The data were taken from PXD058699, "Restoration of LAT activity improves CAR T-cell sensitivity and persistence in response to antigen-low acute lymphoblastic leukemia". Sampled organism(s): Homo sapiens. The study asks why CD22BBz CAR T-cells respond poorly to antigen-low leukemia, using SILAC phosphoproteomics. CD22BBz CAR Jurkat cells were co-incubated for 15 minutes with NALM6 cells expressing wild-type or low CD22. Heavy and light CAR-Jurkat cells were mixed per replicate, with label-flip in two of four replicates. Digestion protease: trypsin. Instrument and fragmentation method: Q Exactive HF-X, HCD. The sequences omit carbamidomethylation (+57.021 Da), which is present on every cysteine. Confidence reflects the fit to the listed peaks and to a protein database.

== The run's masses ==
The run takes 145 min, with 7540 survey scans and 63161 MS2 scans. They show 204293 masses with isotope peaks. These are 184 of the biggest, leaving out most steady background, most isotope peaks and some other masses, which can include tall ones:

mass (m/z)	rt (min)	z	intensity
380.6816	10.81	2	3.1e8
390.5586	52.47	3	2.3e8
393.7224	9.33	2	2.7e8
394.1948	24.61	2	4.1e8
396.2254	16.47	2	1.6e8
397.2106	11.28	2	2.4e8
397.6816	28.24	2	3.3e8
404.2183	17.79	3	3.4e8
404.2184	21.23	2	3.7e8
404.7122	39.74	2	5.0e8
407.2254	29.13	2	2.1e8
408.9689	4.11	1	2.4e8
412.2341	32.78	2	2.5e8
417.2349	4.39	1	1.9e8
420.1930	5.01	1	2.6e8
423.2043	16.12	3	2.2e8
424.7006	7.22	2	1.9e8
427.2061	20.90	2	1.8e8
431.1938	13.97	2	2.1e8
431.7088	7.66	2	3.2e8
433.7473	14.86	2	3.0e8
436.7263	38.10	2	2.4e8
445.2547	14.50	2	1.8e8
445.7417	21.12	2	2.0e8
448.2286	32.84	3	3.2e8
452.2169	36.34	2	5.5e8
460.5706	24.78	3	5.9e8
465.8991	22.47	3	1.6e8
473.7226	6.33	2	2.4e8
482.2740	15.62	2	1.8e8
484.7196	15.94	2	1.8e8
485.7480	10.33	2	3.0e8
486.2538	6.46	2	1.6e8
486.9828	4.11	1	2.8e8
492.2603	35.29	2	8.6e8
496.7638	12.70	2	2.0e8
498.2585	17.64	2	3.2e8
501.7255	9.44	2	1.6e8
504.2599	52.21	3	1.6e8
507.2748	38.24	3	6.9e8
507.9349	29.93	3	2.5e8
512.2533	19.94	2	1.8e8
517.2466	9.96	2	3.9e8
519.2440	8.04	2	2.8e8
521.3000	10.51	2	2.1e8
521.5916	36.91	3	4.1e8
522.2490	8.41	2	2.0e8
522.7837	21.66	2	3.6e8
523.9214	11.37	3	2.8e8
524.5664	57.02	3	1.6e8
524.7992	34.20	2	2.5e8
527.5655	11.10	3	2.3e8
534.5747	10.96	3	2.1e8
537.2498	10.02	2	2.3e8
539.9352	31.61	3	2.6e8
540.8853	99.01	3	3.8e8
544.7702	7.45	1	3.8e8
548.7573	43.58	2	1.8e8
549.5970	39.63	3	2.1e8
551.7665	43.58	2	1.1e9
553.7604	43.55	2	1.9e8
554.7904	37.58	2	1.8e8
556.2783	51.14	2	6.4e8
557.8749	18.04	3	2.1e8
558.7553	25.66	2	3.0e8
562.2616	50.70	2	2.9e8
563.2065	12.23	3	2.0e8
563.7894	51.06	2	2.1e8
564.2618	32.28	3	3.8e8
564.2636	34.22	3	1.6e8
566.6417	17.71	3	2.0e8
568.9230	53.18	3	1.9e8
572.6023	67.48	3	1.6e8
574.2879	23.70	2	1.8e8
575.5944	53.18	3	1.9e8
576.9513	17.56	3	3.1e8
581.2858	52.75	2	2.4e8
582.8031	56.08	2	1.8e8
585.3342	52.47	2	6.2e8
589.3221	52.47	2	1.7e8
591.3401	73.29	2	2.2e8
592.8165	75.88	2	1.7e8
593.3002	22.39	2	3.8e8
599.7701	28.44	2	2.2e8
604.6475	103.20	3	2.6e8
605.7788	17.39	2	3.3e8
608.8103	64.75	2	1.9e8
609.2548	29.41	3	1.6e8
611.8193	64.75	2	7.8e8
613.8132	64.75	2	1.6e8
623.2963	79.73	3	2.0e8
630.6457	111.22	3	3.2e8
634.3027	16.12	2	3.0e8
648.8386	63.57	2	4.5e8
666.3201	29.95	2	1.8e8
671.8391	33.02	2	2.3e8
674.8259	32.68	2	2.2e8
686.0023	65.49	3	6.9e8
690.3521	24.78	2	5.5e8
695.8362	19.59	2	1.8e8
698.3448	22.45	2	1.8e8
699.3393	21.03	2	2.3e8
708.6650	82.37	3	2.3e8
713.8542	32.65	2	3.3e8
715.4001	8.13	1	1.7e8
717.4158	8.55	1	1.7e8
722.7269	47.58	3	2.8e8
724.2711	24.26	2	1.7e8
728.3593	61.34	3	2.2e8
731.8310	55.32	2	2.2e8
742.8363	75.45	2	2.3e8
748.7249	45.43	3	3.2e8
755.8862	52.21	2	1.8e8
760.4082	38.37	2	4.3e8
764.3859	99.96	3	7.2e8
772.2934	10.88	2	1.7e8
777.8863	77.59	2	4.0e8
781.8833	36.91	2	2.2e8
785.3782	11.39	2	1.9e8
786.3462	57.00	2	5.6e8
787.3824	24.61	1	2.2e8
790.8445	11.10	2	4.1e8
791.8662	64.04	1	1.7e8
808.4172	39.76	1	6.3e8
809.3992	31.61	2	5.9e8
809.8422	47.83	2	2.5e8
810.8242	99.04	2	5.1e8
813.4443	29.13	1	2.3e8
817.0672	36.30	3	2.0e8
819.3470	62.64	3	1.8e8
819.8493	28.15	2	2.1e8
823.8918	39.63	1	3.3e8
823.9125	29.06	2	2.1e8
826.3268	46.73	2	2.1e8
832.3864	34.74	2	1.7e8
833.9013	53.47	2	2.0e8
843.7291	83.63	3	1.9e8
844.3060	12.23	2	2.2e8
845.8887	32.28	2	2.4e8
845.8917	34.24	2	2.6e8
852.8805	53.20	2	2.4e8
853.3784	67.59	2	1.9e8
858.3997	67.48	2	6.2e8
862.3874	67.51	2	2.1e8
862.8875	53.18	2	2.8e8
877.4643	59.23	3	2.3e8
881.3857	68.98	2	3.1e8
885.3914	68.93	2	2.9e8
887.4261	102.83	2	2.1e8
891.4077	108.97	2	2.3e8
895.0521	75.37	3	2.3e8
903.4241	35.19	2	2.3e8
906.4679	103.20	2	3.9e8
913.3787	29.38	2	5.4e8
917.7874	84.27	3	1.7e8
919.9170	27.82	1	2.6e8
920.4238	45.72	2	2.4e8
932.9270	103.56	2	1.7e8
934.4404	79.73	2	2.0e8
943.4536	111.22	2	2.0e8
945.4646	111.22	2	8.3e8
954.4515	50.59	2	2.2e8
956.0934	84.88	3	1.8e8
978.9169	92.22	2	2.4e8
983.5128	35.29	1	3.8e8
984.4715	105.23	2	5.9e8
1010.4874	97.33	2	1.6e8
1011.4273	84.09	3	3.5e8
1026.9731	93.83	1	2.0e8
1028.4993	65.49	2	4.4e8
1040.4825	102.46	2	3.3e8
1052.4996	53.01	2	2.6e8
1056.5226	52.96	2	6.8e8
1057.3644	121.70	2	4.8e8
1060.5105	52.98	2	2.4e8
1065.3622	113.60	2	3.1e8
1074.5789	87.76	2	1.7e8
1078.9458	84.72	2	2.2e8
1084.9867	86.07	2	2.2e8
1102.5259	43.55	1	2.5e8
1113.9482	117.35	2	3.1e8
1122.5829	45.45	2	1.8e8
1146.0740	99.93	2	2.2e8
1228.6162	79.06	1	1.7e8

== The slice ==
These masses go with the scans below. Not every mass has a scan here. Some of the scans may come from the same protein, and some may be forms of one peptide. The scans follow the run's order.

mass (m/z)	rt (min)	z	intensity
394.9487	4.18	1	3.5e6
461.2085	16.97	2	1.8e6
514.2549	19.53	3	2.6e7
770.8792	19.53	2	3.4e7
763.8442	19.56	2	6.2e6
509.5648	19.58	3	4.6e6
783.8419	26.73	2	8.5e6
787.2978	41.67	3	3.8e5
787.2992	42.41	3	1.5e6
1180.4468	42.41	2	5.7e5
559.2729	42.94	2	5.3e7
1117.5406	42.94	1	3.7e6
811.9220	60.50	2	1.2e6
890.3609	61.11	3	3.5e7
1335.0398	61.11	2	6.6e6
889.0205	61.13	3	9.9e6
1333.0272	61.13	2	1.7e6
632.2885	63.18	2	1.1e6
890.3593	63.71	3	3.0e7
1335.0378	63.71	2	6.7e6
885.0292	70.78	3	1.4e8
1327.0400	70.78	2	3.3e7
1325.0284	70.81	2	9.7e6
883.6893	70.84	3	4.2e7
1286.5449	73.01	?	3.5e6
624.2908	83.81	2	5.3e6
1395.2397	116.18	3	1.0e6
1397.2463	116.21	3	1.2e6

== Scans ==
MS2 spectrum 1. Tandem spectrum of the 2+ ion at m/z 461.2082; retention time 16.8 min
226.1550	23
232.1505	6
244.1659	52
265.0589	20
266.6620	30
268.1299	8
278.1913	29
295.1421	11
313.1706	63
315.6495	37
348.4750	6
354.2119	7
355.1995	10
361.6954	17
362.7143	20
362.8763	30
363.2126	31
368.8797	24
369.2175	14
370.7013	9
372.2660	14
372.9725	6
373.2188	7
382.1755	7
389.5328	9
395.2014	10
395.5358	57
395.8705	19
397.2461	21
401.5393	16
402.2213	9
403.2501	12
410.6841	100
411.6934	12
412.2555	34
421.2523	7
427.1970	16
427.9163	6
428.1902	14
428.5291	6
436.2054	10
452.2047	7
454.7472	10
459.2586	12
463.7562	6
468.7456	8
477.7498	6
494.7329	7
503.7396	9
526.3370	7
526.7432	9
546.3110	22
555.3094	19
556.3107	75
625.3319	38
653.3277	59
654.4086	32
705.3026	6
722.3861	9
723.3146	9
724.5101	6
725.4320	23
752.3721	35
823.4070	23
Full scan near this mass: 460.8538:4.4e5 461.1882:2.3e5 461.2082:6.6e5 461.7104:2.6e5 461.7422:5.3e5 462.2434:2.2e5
First choice: TPS[+79.9663]PSQPK (very strong)
Annotation:
226.1550	y2-H2O
244.1659	y2
268.1299	b3-H3PO4
313.1706	y6-H3PO4++
354.2119	y3-H2O
355.1995	y3-NH3
361.6954	y7-H3PO4++
410.6841	y7++
452.2047	prec-H2O++
459.2586	y4
556.3107	y5
625.3319	y6-H3PO4
705.3026	y6-H2O
722.3861	y7-H3PO4
723.3146	y6

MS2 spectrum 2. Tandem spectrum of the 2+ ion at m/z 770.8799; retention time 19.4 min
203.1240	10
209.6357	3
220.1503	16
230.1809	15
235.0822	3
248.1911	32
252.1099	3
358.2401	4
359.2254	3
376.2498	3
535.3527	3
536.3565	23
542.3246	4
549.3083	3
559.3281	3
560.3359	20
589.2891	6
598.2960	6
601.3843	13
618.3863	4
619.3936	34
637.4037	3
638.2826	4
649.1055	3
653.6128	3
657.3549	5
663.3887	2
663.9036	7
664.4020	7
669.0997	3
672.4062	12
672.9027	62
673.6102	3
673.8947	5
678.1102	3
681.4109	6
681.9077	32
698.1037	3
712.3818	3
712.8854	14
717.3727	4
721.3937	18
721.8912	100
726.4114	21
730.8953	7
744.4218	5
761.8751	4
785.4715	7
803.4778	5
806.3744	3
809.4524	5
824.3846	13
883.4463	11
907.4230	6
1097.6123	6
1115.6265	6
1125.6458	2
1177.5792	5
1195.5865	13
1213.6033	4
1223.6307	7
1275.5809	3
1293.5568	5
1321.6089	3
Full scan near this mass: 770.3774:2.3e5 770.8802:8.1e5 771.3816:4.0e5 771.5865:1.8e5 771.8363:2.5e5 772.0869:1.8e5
First choice: GR[+6.0201]PSK[+4.0251]T[+79.9663]PS[+79.9663]PSQPK[+4.0251] (strong)
Annotation:
203.1240	b2-NH3
220.1503	b2
230.1809	y2-H2O
248.1911	y2
358.2401	y3-H2O
359.2254	y3-NH3
376.2498	y3
536.3565	b5
542.3246	y5-H2O
560.3359	y5
598.2960	b11-H3PO4++
619.3936	b6-H3PO4
638.2826	b11-H2O++
717.3727	b6
721.8912	prec-H3PO4++
726.4114	y7-H3PO4
761.8751	prec-H2O++
806.3744	y7-H2O
824.3846	y7
883.4463	b8-H3PO4
907.4230	y8-H3PO4
1195.5865	b11-H3PO4
1223.6307	y11-H3PO4
1293.5568	b11
1321.6089	y11

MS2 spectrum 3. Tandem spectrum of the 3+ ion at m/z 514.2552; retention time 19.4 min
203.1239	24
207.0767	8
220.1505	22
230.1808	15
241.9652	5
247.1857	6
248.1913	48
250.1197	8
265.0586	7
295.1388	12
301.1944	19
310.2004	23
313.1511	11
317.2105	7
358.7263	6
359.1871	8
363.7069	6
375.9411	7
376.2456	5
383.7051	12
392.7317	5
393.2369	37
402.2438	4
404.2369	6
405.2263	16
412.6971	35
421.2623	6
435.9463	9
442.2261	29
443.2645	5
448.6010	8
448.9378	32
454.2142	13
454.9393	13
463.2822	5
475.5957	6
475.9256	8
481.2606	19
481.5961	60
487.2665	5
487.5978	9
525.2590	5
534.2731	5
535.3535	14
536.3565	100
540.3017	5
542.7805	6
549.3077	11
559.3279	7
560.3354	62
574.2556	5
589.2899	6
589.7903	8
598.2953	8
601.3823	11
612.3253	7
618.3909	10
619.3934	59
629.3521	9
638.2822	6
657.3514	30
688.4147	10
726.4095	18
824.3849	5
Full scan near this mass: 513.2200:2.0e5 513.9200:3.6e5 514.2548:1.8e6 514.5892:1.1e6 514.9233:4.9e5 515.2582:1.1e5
Same neutral mass as scan 2, at another charge and at about the same time. The peaks in common include that scan's b2, b5, y2, y3, y5 and y7.
First choice: GR[+6.0201]PSK[+4.0251]T[+79.9663]PS[+79.9663]PSQPK[+4.0251] (very strong)
Annotation:
203.1239	b2-NH3
220.1505	b2
230.1808	y2-H2O
248.1913	y2
265.0586	PS[+79.9663] internal
295.1388	PSQ-H2O internal
310.2004	b6-H3PO4++
313.1511	PSQ internal
317.2105	PSK[+4.0251] internal
358.7263	b7-H3PO4++
359.1871	b6++
363.7069	y7-H3PO4++
376.2456	y3
404.2369	b4
412.6971	y7++
442.2261	b8-H3PO4++
454.2142	y8-H3PO4++
463.2822	y4
481.5961	prec-H3PO4+++
534.2731	b10-H3PO4++
536.3565	b5
560.3354	y5
574.2556	b10-H2O++
598.2953	b11-H3PO4++
619.3934	b6-H3PO4
629.3521	y6-H3PO4
638.2822	b11-H2O++
726.4095	y7-H3PO4
824.3849	y7

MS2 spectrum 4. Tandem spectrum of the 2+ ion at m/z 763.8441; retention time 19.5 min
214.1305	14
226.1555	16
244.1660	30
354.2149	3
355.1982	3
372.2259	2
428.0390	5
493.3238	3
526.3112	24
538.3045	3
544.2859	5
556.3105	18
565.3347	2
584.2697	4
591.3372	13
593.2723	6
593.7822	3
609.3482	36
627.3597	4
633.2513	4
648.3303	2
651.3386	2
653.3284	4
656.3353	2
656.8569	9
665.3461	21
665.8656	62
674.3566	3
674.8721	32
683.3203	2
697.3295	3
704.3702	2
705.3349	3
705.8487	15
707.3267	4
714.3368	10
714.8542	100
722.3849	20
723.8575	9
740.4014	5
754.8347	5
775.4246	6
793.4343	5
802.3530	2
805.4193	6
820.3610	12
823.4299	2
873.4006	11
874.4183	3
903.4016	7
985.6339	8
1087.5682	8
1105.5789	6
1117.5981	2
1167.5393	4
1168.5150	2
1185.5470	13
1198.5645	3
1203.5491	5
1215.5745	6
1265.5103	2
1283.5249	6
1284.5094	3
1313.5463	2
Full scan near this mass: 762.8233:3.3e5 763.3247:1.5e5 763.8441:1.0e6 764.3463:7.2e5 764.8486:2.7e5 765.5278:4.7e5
First choice: GRPSKT[+79.9663]PS[+79.9663]PSQPK (strong)
Annotation:
214.1305	b2
226.1555	y2-H2O
244.1660	y2
354.2149	y3-H2O
355.1982	y3-NH3
372.2259	y3
526.3112	b5
538.3045	y5-H2O
556.3105	y5
593.2723	b11-H3PO4++
609.3482	b6-H3PO4
707.3267	b6
714.8542	prec-H3PO4++
722.3849	y7-H3PO4
754.8347	prec-H2O++
802.3530	y7-H2O
820.3610	y7
873.4006	b8-H3PO4
903.4016	y8-H3PO4
1185.5470	b11-H3PO4
1215.5745	y11-H3PO4
1265.5103	b11-H2O
1283.5249	b11
1313.5463	y11

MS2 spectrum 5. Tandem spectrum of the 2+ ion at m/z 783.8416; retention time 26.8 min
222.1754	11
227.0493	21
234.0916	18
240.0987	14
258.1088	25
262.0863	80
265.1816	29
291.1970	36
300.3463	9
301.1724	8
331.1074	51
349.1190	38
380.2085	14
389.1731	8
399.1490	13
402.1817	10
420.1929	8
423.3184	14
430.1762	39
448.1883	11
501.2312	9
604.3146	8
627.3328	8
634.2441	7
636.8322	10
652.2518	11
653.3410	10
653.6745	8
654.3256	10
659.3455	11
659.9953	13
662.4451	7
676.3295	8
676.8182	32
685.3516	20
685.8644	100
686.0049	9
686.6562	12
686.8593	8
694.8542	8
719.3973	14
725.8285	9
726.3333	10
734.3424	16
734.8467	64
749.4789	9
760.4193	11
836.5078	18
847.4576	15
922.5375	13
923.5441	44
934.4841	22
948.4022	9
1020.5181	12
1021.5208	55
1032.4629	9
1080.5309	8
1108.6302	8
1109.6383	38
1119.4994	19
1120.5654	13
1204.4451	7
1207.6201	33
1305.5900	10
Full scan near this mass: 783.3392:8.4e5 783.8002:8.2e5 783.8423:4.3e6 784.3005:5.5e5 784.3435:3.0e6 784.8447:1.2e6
First choice: TCSVSSSGS[+79.9663]IK[+4.0251]S[+79.9663]AK[+4.0251] (weak); else TCSVSSS[+79.9663]GSIK[+4.0251]S[+79.9663]AK[+4.0251] (very weak); else TCSVSS[+79.9663]SGSIK[+4.0251]S[+79.9663]AK[+4.0251] (very weak)
These differ only in where the modification sits.
Annotation (first sequence):
222.1754	y2
234.0916	a2
262.0863	b2
291.1970	y3-H3PO4
331.1074	b3-H2O
349.1190	b3
389.1731	y3
420.1929	a4
423.3184	y4-H3PO4
430.1762	b4-H2O
448.1883	b4
604.3146	y12-H3PO4++
734.8467	prec-H3PO4++
760.4193	y7-H3PO4
847.4576	y8-H3PO4
934.4841	y9-H3PO4
948.4022	b10-H3PO4
1021.5208	y10-H3PO4
1032.4629	y9
1080.5309	b11-H3PO4
1119.4994	y10
1207.6201	y12-H3PO4
1305.5900	y12

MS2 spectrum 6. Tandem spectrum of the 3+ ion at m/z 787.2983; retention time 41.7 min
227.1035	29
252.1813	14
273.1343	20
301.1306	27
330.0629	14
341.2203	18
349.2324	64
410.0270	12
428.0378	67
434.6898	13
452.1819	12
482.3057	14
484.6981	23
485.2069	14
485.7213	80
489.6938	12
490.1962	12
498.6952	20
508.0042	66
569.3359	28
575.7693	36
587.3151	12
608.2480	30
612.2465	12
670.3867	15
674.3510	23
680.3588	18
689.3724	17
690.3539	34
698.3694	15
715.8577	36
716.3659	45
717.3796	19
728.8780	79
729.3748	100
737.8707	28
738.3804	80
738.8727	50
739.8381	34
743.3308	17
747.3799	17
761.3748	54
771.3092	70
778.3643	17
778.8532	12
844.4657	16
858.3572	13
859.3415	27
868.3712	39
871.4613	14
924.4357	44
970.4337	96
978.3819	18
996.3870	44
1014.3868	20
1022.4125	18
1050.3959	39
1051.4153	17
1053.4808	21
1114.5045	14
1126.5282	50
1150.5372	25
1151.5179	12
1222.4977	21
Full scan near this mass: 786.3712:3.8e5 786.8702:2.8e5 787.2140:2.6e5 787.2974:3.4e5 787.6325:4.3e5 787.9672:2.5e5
First choice: HYYSGYSSS[+79.9663]PEYSSES[+79.9663]THK[+4.0251] (very weak); else HYYSGYSS[+79.9663]SPEYSSES[+79.9663]THK[+4.0251] (very weak); else HYYSGYSSS[+79.9663]PEYSSEST[+79.9663]HK[+4.0251] (very weak); else HYYSGYSSS[+79.9663]PEYSS[+79.9663]ESTHK[+4.0251] (very weak)
These differ only in where the modification sits.
Annotation (first sequence):
273.1343	a2
301.1306	b2
575.7693	y10-H3PO4++
587.3151	y5-H3PO4
608.2480	b5
674.3510	y6-H3PO4
761.3748	y7-H3PO4
771.3092	b6
859.3415	y7
924.4357	y8-H3PO4
1014.3868	b9-H3PO4
1022.4125	y8
1053.4808	y9-H3PO4
1150.5372	y10-H3PO4

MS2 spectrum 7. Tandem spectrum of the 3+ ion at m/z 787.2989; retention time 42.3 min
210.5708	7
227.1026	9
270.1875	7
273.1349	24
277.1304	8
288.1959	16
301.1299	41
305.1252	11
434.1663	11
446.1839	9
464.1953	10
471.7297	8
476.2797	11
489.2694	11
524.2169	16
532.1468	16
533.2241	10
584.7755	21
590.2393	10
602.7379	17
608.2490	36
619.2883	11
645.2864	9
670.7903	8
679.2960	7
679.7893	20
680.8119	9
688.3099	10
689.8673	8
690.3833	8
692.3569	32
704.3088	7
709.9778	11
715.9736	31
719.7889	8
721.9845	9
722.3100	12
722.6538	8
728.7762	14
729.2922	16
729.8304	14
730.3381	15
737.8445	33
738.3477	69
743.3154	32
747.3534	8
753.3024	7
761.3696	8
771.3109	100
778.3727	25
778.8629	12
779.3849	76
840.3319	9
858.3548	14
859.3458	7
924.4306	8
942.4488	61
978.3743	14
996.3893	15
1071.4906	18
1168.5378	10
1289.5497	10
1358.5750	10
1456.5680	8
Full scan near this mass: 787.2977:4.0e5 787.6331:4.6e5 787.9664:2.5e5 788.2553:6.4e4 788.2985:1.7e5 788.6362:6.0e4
First choice: HYYSGYSS[+79.9663]S[+79.9663]PEYSSESTHK[+4.0251] (strong); else HYYSGYS[+79.9663]SS[+79.9663]PEYSSESTHK[+4.0251] (very weak)
These differ only in where the modification sits.
Annotation (first sequence):
227.1026	PE internal
270.1875	y2-H2O
273.1349	a2
288.1959	y2
301.1299	b2
446.1839	b3-H2O
464.1953	b3
471.7297	y8++
476.2797	y4
533.2241	b4-H2O
584.7755	y10++
590.2393	b5-H2O
608.2490	b5
619.2883	y11-H3PO4++
692.3569	y6
743.3154	a6
753.3024	b6-H2O
761.3696	y7-H2O
771.3109	b6
779.3849	y7
840.3319	b7-H2O
858.3548	b7
924.4306	y8-H2O
942.4488	y8
1071.4906	y9
1168.5378	y10

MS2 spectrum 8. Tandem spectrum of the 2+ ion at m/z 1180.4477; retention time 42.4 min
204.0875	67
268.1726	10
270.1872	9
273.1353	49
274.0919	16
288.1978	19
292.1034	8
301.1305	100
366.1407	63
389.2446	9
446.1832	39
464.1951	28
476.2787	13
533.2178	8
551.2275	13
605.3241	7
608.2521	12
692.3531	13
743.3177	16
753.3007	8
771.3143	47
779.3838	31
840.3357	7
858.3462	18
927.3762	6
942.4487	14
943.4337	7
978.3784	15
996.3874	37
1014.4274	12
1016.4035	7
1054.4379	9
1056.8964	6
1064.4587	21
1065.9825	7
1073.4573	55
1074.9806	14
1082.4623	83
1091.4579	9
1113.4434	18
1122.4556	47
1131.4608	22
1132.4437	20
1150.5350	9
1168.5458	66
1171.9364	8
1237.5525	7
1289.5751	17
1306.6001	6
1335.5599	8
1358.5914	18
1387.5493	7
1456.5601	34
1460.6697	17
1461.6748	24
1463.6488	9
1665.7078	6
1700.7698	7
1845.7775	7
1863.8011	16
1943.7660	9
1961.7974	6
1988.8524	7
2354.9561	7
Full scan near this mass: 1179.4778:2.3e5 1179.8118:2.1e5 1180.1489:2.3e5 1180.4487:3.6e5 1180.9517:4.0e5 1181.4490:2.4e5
Same neutral mass as scan 7, in a different charge state and at about the same time. Recurring here: that scan's b6, b7, y2, y4, y6, y7, y8 and y10.
First choice: HYYSGYSS[+79.9663]S[+79.9663]PEYSSESTHK[+4.0251] (very strong)
Annotation:
270.1872	y2-H2O
273.1353	a2
288.1978	y2
301.1305	b2
389.2446	y3
446.1832	b3-H2O
464.1951	b3
476.2787	y4
533.2178	b4-H2O
551.2275	b4
605.3241	y5
608.2521	b5
692.3531	y6
743.3177	a6
753.3007	b6-H2O
771.3143	b6
779.3838	y7
840.3357	b7-H2O
858.3462	b7
927.3762	b8-H3PO4
942.4487	y8
1131.4608	prec-H3PO4++
1150.5350	y10-H2O
1168.5458	y10
1171.9364	prec-NH3++
1335.5599	y11
1961.7974	y17-H3PO4

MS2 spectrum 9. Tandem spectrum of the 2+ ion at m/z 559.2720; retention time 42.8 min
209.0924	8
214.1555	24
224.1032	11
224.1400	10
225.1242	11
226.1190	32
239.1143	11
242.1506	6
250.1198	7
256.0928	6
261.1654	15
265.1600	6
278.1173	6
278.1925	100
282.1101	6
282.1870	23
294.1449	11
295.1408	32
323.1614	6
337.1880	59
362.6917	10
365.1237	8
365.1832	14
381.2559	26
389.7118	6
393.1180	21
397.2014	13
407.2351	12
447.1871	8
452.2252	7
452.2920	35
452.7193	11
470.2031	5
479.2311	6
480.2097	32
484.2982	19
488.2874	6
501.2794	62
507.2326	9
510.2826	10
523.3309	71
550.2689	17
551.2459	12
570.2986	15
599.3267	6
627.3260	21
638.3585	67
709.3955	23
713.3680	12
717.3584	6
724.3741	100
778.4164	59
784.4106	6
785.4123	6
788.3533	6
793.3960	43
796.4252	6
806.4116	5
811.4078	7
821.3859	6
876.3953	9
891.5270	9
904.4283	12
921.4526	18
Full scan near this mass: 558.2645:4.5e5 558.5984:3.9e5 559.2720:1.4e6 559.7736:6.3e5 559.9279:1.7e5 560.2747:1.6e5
First choice: QLS[+79.9663]ADAAVTR[+6.0201] (very strong)
Annotation:
214.1555	a2
224.1400	b2-H2O
225.1242	b2-NH3
242.1506	b2
265.1600	y2-NH3
282.1870	y2
381.2559	y3
389.7118	y8-H3PO4++
452.2920	y4
510.2826	prec-H3PO4++
523.3309	y5
550.2689	prec-H2O++
638.3585	y6
709.3955	y7
778.4164	y8-H3PO4
876.3953	y8

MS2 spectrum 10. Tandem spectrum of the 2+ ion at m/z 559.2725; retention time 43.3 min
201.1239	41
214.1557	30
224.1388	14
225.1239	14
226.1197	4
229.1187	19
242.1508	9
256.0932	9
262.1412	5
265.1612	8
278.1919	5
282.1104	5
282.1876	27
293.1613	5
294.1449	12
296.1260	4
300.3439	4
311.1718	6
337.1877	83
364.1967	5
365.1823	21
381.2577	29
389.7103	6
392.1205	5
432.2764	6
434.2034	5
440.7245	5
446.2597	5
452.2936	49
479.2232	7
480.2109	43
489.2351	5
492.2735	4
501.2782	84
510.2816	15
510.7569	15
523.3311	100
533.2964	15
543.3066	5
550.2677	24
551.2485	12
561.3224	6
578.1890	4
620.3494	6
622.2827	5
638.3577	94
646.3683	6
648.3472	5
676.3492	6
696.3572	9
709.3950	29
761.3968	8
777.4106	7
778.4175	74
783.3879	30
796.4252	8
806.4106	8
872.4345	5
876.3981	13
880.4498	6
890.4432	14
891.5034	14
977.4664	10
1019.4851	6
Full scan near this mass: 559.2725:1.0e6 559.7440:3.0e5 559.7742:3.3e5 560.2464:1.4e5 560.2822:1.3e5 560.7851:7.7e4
The same precursor as scan 9 and at about the same time. Recurring here: that scan's b2, y2, y3, y4, y5, y6, y7 and y8.
First choice: QLS[+79.9663]ADAAVTR[+6.0201] (very strong)
Annotation:
201.1239	VT internal
214.1557	a2
224.1388	b2-H2O
225.1239	b2-NH3
242.1508	b2
265.1612	y2-NH3
282.1876	y2
311.1718	b3-H3PO4
381.2577	y3
389.7103	y8-H3PO4++
392.1205	b3-NH3
452.2936	y4
510.2816	prec-H3PO4++
523.3311	y5
550.2677	prec-H2O++
578.1890	b5-NH3
620.3494	y6-H2O
638.3577	y6
709.3950	y7
778.4175	y8-H3PO4
876.3981	y8
891.5034	y9-H3PO4

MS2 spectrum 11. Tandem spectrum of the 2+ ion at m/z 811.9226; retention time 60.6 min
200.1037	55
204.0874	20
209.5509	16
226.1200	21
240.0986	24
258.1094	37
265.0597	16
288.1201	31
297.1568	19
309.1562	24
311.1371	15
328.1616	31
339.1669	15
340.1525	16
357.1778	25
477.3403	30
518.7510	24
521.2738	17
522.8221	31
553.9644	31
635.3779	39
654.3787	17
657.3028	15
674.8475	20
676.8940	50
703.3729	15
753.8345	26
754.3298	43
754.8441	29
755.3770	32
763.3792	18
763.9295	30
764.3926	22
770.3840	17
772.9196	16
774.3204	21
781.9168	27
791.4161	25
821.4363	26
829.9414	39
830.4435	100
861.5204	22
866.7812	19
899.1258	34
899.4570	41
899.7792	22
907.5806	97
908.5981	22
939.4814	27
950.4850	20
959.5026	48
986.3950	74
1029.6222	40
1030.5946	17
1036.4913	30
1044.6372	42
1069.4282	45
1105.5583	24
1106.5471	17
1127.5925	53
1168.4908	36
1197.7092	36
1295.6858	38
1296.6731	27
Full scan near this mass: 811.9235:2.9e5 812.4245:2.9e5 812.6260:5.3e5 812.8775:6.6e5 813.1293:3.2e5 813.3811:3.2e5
First choice: AQQPAPAPAPLGT[+79.9663]PVK (strong)
Annotation:
200.1037	b2
311.1371	b3-NH3
328.1616	b3
703.3729	y14-H2O++
791.4161	y7
861.5204	y9-H3PO4
959.5026	y9
1029.6222	y11-H3PO4
1127.5925	y11
1197.7092	y13-H3PO4
1295.6858	y13

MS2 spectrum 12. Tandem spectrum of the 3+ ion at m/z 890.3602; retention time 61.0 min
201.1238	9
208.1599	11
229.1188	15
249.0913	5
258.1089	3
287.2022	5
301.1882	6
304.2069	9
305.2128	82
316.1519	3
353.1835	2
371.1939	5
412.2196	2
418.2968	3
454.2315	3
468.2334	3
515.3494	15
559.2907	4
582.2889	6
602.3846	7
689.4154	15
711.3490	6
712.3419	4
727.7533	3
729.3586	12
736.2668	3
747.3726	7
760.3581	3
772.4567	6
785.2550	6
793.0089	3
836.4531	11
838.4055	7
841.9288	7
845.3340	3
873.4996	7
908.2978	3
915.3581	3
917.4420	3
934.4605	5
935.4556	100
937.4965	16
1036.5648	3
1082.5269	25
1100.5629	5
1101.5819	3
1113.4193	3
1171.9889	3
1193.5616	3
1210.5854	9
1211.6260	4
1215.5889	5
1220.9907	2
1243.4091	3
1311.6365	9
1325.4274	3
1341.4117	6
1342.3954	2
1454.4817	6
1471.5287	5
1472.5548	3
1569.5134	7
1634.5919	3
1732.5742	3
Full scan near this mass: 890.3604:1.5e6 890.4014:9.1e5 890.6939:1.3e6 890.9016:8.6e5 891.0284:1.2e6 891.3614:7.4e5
First choice: LDSSEMDHS[+79.9663]ENEDYTM[+15.9949]SSPLPGK[+4.0251] (strong); else LDSS[+79.9663]EMDHSENEDYTM[+15.9949]SSPLPGK[+4.0251] (very weak)
These differ only in where the modification sits.
Annotation (first sequence):
201.1238	a2
208.1599	y2
229.1188	b2
249.0913	TM[+15.9949] internal
287.2022	y3-H2O
305.2128	y3
316.1519	b3
418.2968	y4
515.3494	y5
602.3846	y6
689.4154	y7
727.7533	b12++
736.2668	b13-H3PO4++
772.4567	y8-CH4SO
785.2550	b13++
836.4531	y8
873.4996	y9-CH4SO
908.2978	b15-H2O++
915.3581	b8
937.4965	y9
1036.5648	y10-CH4SO
1100.5629	y10
1113.4193	b10-H3PO4
1171.9889	y21-H3PO4++
1215.5889	y11
1220.9907	y21++
1325.4274	b11
1454.4817	b12
1471.5287	b13-H3PO4
1569.5134	b13
1634.5919	b14-H3PO4
1732.5742	b14

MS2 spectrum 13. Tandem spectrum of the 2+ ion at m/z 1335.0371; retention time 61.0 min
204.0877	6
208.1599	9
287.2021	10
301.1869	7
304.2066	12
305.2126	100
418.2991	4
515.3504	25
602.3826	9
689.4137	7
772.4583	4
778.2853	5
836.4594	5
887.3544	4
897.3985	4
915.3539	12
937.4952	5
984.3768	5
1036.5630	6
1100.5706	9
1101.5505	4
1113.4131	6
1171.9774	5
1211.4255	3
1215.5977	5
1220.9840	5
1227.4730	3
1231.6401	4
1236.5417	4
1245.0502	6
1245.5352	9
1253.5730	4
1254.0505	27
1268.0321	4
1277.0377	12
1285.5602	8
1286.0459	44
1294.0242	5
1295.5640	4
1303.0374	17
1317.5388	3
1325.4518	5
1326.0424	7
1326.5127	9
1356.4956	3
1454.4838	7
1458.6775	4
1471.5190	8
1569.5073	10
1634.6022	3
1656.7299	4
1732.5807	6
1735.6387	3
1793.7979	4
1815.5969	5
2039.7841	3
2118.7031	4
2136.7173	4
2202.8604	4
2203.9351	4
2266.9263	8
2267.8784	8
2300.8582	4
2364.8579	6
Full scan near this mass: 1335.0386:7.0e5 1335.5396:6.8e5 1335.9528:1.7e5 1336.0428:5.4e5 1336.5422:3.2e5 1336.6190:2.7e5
The same neutral mass as scan 12, in a different charge state and at about the same time. Shared peaks include that scan's y5, y6, y7, y8, y9, y10, y11 and y21++.
First choice: LDSSEMDHS[+79.9663]ENEDYTM[+15.9949]SSPLPGK[+4.0251] (very strong)
Annotation:
208.1599	y2
287.2021	y3-H2O
305.2126	y3
418.2991	y4
515.3504	y5
602.3826	y6
689.4137	y7
772.4583	y8-CH4SO
778.2853	b7
836.4594	y8
887.3544	a8
897.3985	y16-H3PO4++
915.3539	b8
937.4952	y9
984.3768	b9-H3PO4
1036.5630	y10-CH4SO
1100.5706	y10
1113.4131	b10-H3PO4
1171.9774	y21-H3PO4++
1215.5977	y11
1220.9840	y21++
1227.4730	b11-H3PO4
1286.0459	prec-H3PO4++
1303.0374	prec-CH4SO++
1325.4518	b11
1326.0424	prec-H2O++
1326.5127	prec-NH3++
1356.4956	b12-H3PO4
1454.4838	b12
1458.6775	y13
1471.5190	b13-H3PO4
1569.5073	b13
1634.6022	b14-H3PO4
1656.7299	y15-H3PO4
1732.5807	b14
1735.6387	b15-H3PO4
1793.7979	y16-H3PO4
1815.5969	b15-H2O
2136.7173	b18-H2O
2300.8582	b20-CH4SO
2364.8579	b20

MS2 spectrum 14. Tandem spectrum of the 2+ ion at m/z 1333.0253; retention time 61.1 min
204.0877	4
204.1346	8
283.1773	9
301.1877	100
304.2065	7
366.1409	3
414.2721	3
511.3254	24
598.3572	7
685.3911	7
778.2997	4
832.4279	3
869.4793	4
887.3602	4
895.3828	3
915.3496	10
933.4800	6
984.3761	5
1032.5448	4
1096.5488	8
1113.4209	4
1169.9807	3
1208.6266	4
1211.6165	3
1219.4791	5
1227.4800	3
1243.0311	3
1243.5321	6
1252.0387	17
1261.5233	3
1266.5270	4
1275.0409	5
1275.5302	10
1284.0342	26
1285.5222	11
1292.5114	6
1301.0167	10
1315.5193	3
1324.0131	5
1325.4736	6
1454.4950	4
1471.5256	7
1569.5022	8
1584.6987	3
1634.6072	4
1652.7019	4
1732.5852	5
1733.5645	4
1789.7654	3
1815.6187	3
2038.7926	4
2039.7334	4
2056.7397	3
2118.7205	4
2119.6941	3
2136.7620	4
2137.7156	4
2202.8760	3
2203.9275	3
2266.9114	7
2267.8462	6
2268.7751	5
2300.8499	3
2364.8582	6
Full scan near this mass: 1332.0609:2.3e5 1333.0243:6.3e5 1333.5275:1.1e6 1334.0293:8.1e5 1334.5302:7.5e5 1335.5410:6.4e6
Against scan 12, the neutral mass is about 4.02 Da lighter. Shared peaks include scan 12's b8, b12, b13 and b14. Moved by the same mass: scan 12's y2 to 204.1346, y3 to 301.1877, y4 to 414.2721, y5 to 511.3254, y6 to 598.3572.
First choice: LDSSEMDHS[+79.9663]ENEDYTM[+15.9949]SSPLPGK (very strong)
Annotation:
204.1346	y2
283.1773	y3-H2O
301.1877	y3
414.2721	y4
511.3254	y5
598.3572	y6
685.3911	y7
778.2997	b7
832.4279	y8
869.4793	y9-CH4SO
887.3602	a8
895.3828	y16-H3PO4++
915.3496	b8
933.4800	y9
984.3761	b9-H3PO4
1032.5448	y10-CH4SO
1096.5488	y10
1113.4209	b10-H3PO4
1169.9807	y21-H3PO4++
1227.4800	b11-H3PO4
1284.0342	prec-H3PO4++
1301.0167	prec-CH4SO++
1324.0131	prec-H2O++
1454.4950	b12
1471.5256	b13-H3PO4
1569.5022	b13
1634.6072	b14-H3PO4
1652.7019	y15-H3PO4
1732.5852	b14
1789.7654	y16-H3PO4
1815.6187	b15-H2O
2056.7397	b18-H3PO4
2137.7156	b18-NH3
2266.9114	b20-H3PO4
2300.8499	b20-CH4SO
2364.8582	b20

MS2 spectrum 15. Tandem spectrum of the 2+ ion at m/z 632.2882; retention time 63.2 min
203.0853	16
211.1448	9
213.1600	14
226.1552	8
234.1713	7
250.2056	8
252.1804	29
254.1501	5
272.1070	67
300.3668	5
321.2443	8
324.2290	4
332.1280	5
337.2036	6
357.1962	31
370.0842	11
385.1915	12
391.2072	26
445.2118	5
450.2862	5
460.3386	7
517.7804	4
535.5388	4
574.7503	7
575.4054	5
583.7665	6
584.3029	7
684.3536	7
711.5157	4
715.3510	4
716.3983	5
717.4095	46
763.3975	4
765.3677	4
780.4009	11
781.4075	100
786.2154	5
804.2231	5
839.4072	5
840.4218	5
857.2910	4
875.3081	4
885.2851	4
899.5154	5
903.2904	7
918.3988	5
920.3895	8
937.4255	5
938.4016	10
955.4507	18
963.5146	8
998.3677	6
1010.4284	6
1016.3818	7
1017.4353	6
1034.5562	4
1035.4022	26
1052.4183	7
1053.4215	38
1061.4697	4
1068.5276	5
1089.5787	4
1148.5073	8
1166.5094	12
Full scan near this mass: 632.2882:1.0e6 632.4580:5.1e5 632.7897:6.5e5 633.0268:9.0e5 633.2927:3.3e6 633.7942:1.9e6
First choice: MAS[+79.9663]IPSM[+15.9949]IGEK[+4.0251] (very strong)
Annotation:
203.0853	b2
272.1070	b3-H3PO4
332.1280	PSM[+15.9949] internal
337.2036	y3
370.0842	b3
385.1915	b4-H3PO4
391.2072	y7++
445.2118	IPSM[+15.9949] internal
450.2862	y4
517.7804	y10-H3PO4++
684.3536	y6
717.4095	y7-CH4SO
763.3975	y7-H2O
781.4075	y7
963.5146	y9-H3PO4
1034.5562	y10-H3PO4
1068.5276	y10-CH4SO

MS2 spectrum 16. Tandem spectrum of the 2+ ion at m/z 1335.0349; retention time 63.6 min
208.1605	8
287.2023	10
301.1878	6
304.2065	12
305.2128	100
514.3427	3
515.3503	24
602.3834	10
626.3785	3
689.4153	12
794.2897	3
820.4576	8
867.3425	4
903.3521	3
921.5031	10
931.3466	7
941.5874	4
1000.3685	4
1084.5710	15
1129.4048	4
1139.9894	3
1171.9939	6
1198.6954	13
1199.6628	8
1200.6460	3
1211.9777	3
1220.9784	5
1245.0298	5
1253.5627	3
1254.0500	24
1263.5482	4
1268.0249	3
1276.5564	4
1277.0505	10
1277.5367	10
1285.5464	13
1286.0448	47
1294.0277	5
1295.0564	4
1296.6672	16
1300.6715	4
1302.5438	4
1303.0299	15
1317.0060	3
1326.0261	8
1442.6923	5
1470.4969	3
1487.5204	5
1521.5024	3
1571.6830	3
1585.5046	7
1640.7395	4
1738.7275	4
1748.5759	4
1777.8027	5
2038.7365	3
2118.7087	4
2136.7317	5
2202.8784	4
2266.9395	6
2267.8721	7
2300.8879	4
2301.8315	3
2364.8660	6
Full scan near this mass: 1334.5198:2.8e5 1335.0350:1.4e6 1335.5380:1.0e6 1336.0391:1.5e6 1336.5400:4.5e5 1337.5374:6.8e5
The same neutral mass as scan 12, in a different charge state, but 3 min later. A modification may sit on another residue here, which would move the fragments between the two sites. Shared peaks include scan 12's y2, y3, y5, y6, y7 and y21++.
First choice: LDSSEM[+15.9949]DHS[+79.9663]ENEDYTMSSPLPGK[+4.0251] (very strong)
Annotation:
208.1605	y2
287.2023	y3-H2O
305.2128	y3
515.3503	y5
602.3834	y6
689.4153	y7
794.2897	b7
820.4576	y8
903.3521	a8
921.5031	y9
931.3466	b8
1000.3685	b9-H3PO4
1084.5710	y10
1129.4048	b10-H3PO4
1171.9939	y21-H3PO4++
1211.9777	y21-H2O++
1220.9784	y21++
1286.0448	prec-H3PO4++
1303.0299	prec-CH4SO++
1326.0261	prec-H2O++
1442.6923	y13
1487.5204	b13-H3PO4
1521.5024	b13-CH4SO
1585.5046	b13
1640.7395	y15-H3PO4
1738.7275	y15
1748.5759	b14
1777.8027	y16-H3PO4
2136.7317	b18-H2O
2202.8784	y19-CH4SO
2364.8660	b20

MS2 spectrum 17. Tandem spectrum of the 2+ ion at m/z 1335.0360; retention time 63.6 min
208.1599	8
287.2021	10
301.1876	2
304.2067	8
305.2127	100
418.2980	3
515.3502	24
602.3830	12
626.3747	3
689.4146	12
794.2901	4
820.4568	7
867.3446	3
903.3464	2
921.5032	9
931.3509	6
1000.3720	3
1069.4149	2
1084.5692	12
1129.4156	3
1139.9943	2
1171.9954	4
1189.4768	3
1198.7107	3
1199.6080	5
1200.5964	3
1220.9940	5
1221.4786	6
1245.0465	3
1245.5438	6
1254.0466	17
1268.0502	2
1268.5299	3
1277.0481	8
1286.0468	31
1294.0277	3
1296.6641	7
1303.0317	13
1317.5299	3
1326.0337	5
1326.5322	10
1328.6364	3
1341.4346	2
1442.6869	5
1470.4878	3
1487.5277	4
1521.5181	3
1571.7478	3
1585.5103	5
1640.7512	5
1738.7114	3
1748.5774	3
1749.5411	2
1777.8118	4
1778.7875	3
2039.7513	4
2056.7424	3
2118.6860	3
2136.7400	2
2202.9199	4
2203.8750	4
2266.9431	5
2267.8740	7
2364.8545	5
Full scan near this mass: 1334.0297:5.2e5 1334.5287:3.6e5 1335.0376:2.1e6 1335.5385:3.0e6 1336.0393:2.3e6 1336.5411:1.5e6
The same neutral mass as scan 12, in a different charge state, but 3 min later. A modification may sit on another residue here, which would move the fragments between the two sites. Shared peaks include scan 12's y2, y3, y4, y5, y6, y7 and y21++.
First choice: LDSSEM[+15.9949]DHS[+79.9663]ENEDYTMSSPLPGK[+4.0251] (very strong)
Annotation:
208.1599	y2
287.2021	y3-H2O
305.2127	y3
418.2980	y4
515.3502	y5
602.3830	y6
689.4146	y7
794.2901	b7
820.4568	y8
921.5032	y9
931.3509	b8
1000.3720	b9-H3PO4
1069.4149	y18++
1084.5692	y10
1129.4156	b10-H3PO4
1171.9954	y21-H3PO4++
1199.6080	y11
1220.9940	y21++
1286.0468	prec-H3PO4++
1303.0317	prec-CH4SO++
1326.0337	prec-H2O++
1326.5322	prec-NH3++
1328.6364	y12
1341.4346	b11
1442.6869	y13
1470.4878	b12
1487.5277	b13-H3PO4
1585.5103	b13
1640.7512	y15-H3PO4
1738.7114	y15
1748.5774	b14
1777.8118	y16-H3PO4
2056.7424	b18-H3PO4
2364.8545	b20

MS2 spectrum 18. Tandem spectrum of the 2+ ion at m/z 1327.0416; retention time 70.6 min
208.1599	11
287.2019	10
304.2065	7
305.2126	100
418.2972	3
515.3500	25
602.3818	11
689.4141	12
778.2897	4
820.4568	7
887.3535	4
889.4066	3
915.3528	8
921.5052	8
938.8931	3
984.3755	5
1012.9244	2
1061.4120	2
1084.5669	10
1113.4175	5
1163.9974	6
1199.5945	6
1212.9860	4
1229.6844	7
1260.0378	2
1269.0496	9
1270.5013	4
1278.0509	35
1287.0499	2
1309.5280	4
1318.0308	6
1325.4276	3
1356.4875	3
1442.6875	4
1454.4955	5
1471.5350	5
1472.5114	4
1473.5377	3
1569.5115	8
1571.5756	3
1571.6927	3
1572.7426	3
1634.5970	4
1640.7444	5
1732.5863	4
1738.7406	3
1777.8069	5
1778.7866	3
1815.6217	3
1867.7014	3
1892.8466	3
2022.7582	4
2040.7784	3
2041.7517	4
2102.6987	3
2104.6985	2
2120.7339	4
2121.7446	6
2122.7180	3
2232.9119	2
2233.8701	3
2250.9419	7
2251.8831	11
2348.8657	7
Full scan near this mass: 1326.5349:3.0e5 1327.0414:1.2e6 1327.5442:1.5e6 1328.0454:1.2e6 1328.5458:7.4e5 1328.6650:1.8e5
Relative to scan 16, the neutral mass is about 15.99 Da lighter. Recurring here: scan 16's y5, y6, y7, y8, y9, y10, y13 and y15. Shifted by that mass: that scan's b7 to 778.2897, b8 to 915.3528, b13 to 1569.5115, b14 to 1732.5863, b20 to 2348.8657.
First choice: LDSSEMDHS[+79.9663]ENEDYTMSSPLPGK[+4.0251] (very strong)
Annotation:
208.1599	y2
287.2019	y3-H2O
305.2126	y3
418.2972	y4
515.3500	y5
602.3818	y6
689.4141	y7
778.2897	b7
820.4568	y8
887.3535	a8
889.4066	y16-H3PO4++
915.3528	b8
921.5052	y9
984.3755	b9-H3PO4
1084.5669	y10
1113.4175	b10-H3PO4
1163.9974	y21-H3PO4++
1199.5945	y11
1212.9860	y21++
1270.5013	y22++
1278.0509	prec-H3PO4++
1318.0308	prec-H2O++
1325.4276	b11
1442.6875	y13
1454.4955	b12
1471.5350	b13-H3PO4
1569.5115	b13
1634.5970	b14-H3PO4
1640.7444	y15-H3PO4
1732.5863	b14
1738.7406	y15
1777.8069	y16-H3PO4
1815.6217	b15-H2O
1892.8466	y17-H3PO4
2120.7339	b18-H2O
2121.7446	b18-H2O iso1
2233.8701	y19-NH3
2348.8657	b20

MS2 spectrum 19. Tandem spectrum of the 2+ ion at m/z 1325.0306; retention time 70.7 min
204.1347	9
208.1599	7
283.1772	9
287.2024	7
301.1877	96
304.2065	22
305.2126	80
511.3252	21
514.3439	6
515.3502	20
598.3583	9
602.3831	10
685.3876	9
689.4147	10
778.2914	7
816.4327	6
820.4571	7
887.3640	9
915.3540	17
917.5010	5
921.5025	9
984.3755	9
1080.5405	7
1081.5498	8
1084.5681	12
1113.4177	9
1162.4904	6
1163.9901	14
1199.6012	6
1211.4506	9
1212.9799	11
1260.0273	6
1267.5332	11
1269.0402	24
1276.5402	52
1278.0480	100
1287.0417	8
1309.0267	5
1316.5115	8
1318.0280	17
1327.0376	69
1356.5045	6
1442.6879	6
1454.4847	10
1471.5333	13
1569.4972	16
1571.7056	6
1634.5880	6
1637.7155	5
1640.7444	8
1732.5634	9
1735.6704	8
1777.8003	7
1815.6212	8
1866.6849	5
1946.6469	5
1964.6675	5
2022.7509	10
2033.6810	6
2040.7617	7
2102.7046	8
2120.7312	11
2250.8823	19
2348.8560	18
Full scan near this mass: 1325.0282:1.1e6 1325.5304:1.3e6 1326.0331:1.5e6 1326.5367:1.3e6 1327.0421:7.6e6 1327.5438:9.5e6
Compared with scan 18, the neutral mass is about 4.02 Da lighter. Recurring here: scan 18's b7, b8, b12, b13, b14 and b20. Shifted by that mass: scan 18's y2 to 204.1347, y3 to 301.1877, y5 to 511.3252, y6 to 598.3583, y7 to 685.3876.
First choice: LDSSEMDHS[+79.9663]ENEDYTMSSPLPGK (very strong)
Annotation:
204.1347	y2
283.1772	y3-H2O
301.1877	y3
511.3252	y5
598.3583	y6
685.3876	y7
778.2914	b7
816.4327	y8
887.3640	a8
915.3540	b8
984.3755	b9-H3PO4
1080.5405	y10
1081.5498	y10 iso1
1113.4177	b10-H3PO4
1316.5115	prec-NH3++
1356.5045	b12-H3PO4
1454.4847	b12
1471.5333	b13-H3PO4
1569.4972	b13
1634.5880	b14-H3PO4
1732.5634	b14
1735.6704	b15-H3PO4
1815.6212	b15-H2O
1866.6849	b16-H3PO4
1946.6469	b16-H2O
1964.6675	b16
2033.6810	b17-H2O
2040.7617	b18-H3PO4
2120.7312	b18-H2O
2250.8823	b20-H3PO4
2348.8560	b20

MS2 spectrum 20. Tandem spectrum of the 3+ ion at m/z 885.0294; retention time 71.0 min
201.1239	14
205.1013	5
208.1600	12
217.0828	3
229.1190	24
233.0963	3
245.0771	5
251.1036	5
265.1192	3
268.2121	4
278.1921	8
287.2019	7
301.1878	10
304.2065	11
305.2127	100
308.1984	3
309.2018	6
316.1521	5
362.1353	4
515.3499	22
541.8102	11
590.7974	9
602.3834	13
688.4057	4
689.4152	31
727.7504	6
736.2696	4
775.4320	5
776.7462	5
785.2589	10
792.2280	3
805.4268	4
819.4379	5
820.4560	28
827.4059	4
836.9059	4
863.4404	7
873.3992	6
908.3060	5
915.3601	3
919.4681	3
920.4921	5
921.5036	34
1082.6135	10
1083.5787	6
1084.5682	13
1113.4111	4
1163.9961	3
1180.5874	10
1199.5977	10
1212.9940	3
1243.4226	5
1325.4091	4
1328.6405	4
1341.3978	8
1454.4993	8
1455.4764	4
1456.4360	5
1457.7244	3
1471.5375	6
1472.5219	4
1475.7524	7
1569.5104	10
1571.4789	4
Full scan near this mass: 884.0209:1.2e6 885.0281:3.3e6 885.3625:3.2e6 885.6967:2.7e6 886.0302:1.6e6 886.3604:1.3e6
The same neutral mass as scan 18, in a different charge state and at about the same time. Shared peaks include scan 18's y5, y6, y7, y8, y9, y10, y11 and y21++.
First choice: LDSSEMDHS[+79.9663]ENEDYTMSSPLPGK[+4.0251] (strong); else LDSS[+79.9663]EMDHSENEDYTMSSPLPGK[+4.0251] (very weak)
These differ only in where the modification sits.
Annotation (first sequence):
201.1239	a2
205.1013	TM-CO internal
208.1600	y2
217.0828	SE internal
229.1190	b2
233.0963	TM internal
245.0771	ED internal
265.1192	YT internal
287.2019	y3-H2O
305.2127	y3
308.1984	PLP internal
316.1521	b3
515.3499	y5
602.3834	y6
689.4152	y7
727.7504	b12++
736.2696	b13-H3PO4++
776.7462	b13-NH3++
785.2589	b13++
820.4560	y8
908.3060	b15-H2O++
915.3601	b8
921.5036	y9
1084.5682	y10
1113.4111	b10-H3PO4
1163.9961	y21-H3PO4++
1199.5977	y11
1212.9940	y21++
1328.6405	y12
1471.5375	b13-H3PO4
1569.5104	b13

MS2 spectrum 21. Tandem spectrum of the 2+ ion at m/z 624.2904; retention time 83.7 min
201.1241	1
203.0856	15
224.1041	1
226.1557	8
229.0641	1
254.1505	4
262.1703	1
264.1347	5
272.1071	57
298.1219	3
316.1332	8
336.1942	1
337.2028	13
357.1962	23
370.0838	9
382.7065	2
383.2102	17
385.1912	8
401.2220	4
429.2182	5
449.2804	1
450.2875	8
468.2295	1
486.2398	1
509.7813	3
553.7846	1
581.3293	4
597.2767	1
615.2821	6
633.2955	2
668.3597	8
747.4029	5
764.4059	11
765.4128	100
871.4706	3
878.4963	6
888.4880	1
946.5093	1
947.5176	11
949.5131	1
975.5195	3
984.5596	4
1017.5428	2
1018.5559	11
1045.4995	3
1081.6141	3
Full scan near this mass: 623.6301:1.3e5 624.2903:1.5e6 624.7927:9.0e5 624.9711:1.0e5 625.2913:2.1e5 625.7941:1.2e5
Compared with scan 15, the neutral mass is about 16.00 Da lighter. Recurring here: scan 15's b2, b3, y3 and y4. Moved by the same mass, divided by the ion's charge: that scan's y6 to 668.3597, y7 to 765.4128, y7++ to 383.2102.
First choice: MAS[+79.9663]IPSMIGEK[+4.0251] (very strong)
Annotation:
203.0856	b2
262.1703	y2-H2O
272.1071	b3-H3PO4
298.1219	PSM-H2O internal
316.1332	PSM internal
337.2028	y3
370.0838	b3
383.2102	y7++
385.1912	b4-H3PO4
429.2182	IPSM internal
450.2875	y4
486.2398	PSMIG internal
509.7813	y10-H3PO4++
581.3293	y5
615.2821	prec-H2O++
668.3597	y6
747.4029	y7-H2O
765.4128	y7
878.4963	y8
947.5176	y9-H3PO4
1018.5559	y10-H3PO4
1045.4995	y9

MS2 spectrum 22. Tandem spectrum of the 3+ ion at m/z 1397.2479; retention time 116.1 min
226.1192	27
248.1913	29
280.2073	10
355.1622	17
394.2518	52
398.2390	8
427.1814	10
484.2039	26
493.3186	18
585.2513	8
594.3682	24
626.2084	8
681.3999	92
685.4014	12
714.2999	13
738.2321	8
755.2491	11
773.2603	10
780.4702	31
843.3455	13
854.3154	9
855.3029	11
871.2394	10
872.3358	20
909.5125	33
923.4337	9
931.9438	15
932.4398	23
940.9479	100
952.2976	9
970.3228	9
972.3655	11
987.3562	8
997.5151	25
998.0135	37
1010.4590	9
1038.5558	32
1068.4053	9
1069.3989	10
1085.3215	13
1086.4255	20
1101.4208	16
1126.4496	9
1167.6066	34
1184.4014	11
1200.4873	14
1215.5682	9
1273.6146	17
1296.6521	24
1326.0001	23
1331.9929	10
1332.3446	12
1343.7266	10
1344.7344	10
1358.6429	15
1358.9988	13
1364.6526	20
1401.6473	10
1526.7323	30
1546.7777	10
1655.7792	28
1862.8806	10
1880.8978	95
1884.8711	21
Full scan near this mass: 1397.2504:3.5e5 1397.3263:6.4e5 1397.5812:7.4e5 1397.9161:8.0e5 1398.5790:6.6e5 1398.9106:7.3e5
First choice: ENDS[+79.9663]SEEVDVFQGSS[+79.9663]PVDDIPQEETEEEEVSTVNVR[+6.0201] (very weak); else ENDSS[+79.9663]EEVDVFQGSS[+79.9663]PVDDIPQEETEEEEVSTVNVR[+6.0201] (very weak); else ENDS[+79.9663]SEEVDVFQGS[+79.9663]SPVDDIPQEETEEEEVSTVNVR[+6.0201] (very weak); else ENDSS[+79.9663]EEVDVFQGS[+79.9663]SPVDDIPQEETEEEEVSTVNVR[+6.0201] (very weak)
These differ only in where the modification sits.
Annotation (first sequence):
226.1192	PQ internal
280.2073	y2
355.1622	PQE internal
394.2518	y3
427.1814	PVDD internal
484.2039	PQEE internal
493.3186	y4
585.2513	PQEET internal
594.3682	y5
681.3999	y6
714.2999	PQEETE internal
773.2603	b7-H3PO4
780.4702	y7
871.2394	b7
872.3358	b8-H3PO4
909.5125	y8
931.9438	y16-H2O++
932.4398	y16-NH3++
940.9479	y16++
952.2976	b8-H2O
987.3562	b9-H3PO4
1038.5558	y9
1086.4255	b10-H3PO4
1167.6066	y10
1184.4014	b10
1296.6521	y11
1526.7323	y13
1655.7792	y14
1862.8806	y16-H2O
1880.8978	y16

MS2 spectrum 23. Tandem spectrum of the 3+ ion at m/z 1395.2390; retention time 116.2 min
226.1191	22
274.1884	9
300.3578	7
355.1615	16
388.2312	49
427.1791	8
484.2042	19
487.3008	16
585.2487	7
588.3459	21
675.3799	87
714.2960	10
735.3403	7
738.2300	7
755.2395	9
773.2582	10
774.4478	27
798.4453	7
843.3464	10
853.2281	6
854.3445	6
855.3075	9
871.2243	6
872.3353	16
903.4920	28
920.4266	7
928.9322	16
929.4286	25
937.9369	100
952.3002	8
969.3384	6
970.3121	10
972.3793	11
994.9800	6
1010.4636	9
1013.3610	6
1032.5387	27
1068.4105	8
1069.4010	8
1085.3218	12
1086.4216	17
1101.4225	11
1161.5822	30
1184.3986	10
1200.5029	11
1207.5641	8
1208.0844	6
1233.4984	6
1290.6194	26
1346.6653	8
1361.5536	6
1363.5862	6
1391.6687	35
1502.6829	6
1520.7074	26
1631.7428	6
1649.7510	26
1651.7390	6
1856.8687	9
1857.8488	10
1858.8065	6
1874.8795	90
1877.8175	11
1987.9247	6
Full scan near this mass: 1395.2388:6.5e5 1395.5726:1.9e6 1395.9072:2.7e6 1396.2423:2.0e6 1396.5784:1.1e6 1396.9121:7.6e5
First choice: ENDS[+79.9663]SEEVDVFQGSS[+79.9663]PVDDIPQEETEEEEVSTVNVR (weak); else ENDSS[+79.9663]EEVDVFQGSS[+79.9663]PVDDIPQEETEEEEVSTVNVR (very weak); else ENDS[+79.9663]SEEVDVFQGS[+79.9663]SPVDDIPQEETEEEEVSTVNVR (very weak); else ENDSS[+79.9663]EEVDVFQGS[+79.9663]SPVDDIPQEETEEEEVSTVNVR (very weak)
These differ only in where the modification sits.
Annotation (first sequence):
226.1191	PQ internal
274.1884	y2
355.1615	PQE internal
388.2312	y3
484.2042	PQEE internal
487.3008	y4
585.2487	PQEET internal
588.3459	y5
675.3799	y6
714.2960	PQEETE internal
773.2582	b7-H3PO4
774.4478	y7
853.2281	b7-H2O
872.3353	b8-H3PO4
903.4920	y8
928.9322	y16-H2O++
929.4286	y16-NH3++
937.9369	y16++
952.3002	b8-H2O
970.3121	b8
1032.5387	y9
1085.3218	b9
1086.4216	b10-H3PO4
1161.5822	y10
1184.3986	b10
1207.5641	y21++
1233.4984	b11-H3PO4
1290.6194	y11
1361.5536	b12-H3PO4
1391.6687	y12
1502.6829	y13-H2O
1520.7074	y13
1631.7428	y14-H2O
1649.7510	y14
1856.8687	y16-H2O
1857.8488	y16-NH3
1874.8795	y16
1987.9247	y17

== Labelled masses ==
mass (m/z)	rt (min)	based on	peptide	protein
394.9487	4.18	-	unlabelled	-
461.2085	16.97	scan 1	TPS[+79.9663]PSQPK	PDS5B
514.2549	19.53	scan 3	GR[+6.0201]PSK[+4.0251]T[+79.9663]PS[+79.9663]PSQPK[+4.0251]	PDS5B
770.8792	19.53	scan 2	GR[+6.0201]PSK[+4.0251]T[+79.9663]PS[+79.9663]PSQPK[+4.0251]	PDS5B
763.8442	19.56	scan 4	GRPSKT[+79.9663]PS[+79.9663]PSQPK	PDS5B
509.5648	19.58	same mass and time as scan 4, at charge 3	GRPSKT[+79.9663]PS[+79.9663]PSQPK	PDS5B
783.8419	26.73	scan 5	TCSVSSSGS[+79.9663]IK[+4.0251]S[+79.9663]AK[+4.0251] (site uncertain)	ELFN2
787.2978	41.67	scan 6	HYYSGYSSS[+79.9663]PEYSSES[+79.9663]THK[+4.0251] (only a guess)	ELFN2, if the peptide is right
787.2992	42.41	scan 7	HYYSGYSS[+79.9663]S[+79.9663]PEYSSESTHK[+4.0251] (site uncertain)	ELFN2
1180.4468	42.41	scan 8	HYYSGYSS[+79.9663]S[+79.9663]PEYSSESTHK[+4.0251]	ELFN2
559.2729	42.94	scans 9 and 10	QLS[+79.9663]ADAAVTR[+6.0201]	ELFN2
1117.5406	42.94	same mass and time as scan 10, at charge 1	QLS[+79.9663]ADAAVTR[+6.0201]	ELFN2
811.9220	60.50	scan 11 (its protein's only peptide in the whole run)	AQQPAPAPAPLGT[+79.9663]PVK	MRTFA (rests on one peptide)
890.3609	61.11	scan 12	LDSSEMDHS[+79.9663]ENEDYTM[+15.9949]SSPLPGK[+4.0251] (site uncertain)	PDS5B
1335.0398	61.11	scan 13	LDSSEMDHS[+79.9663]ENEDYTM[+15.9949]SSPLPGK[+4.0251]	PDS5B
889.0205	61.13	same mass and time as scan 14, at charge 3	LDSSEMDHS[+79.9663]ENEDYTM[+15.9949]SSPLPGK	PDS5B
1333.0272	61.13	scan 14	LDSSEMDHS[+79.9663]ENEDYTM[+15.9949]SSPLPGK	PDS5B
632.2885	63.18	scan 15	MAS[+79.9663]IPSM[+15.9949]IGEK[+4.0251]	ELFN2
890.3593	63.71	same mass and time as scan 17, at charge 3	LDSSEM[+15.9949]DHS[+79.9663]ENEDYTMSSPLPGK[+4.0251]	PDS5B
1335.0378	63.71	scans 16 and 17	LDSSEM[+15.9949]DHS[+79.9663]ENEDYTMSSPLPGK[+4.0251]	PDS5B
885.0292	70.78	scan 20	LDSSEMDHS[+79.9663]ENEDYTMSSPLPGK[+4.0251] (site uncertain)	PDS5B
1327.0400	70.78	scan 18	LDSSEMDHS[+79.9663]ENEDYTMSSPLPGK[+4.0251]	PDS5B
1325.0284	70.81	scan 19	LDSSEMDHS[+79.9663]ENEDYTMSSPLPGK	PDS5B
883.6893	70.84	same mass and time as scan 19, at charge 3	LDSSEMDHS[+79.9663]ENEDYTMSSPLPGK	PDS5B
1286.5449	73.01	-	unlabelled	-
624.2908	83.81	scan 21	MAS[+79.9663]IPSMIGEK[+4.0251]	ELFN2
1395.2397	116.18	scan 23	ENDS[+79.9663]SEEVDVFQGSS[+79.9663]PVDDIPQEETEEEEVSTVNVR (site uncertain)	PDS5B
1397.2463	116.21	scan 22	ENDS[+79.9663]SEEVDVFQGSS[+79.9663]PVDDIPQEETEEEEVSTVNVR[+6.0201] (site uncertain)	PDS5B

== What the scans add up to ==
- Scans 1, 2, 3, 4, 12, 13, 14, 16, 17, 18, 19, 20, 22 and 23: 4 peptides of Sister chromatid cohesion protein PDS5 homolog B (PDS5B, Q9NTI5). These scans cover residues 1174-1196, 1376-1388 and 1403-1438 of its 1447 residues.
- Scans 5, 7, 8, 9, 10, 15 and 21: 4 peptides of Protein phosphatase 1 regulatory subunit 29 (ELFN2, Q5R3F8). These scans cover residues 470-480, 617-626, 628-641 and 750-768 of its 820 residues. Scan 6 may belong here too.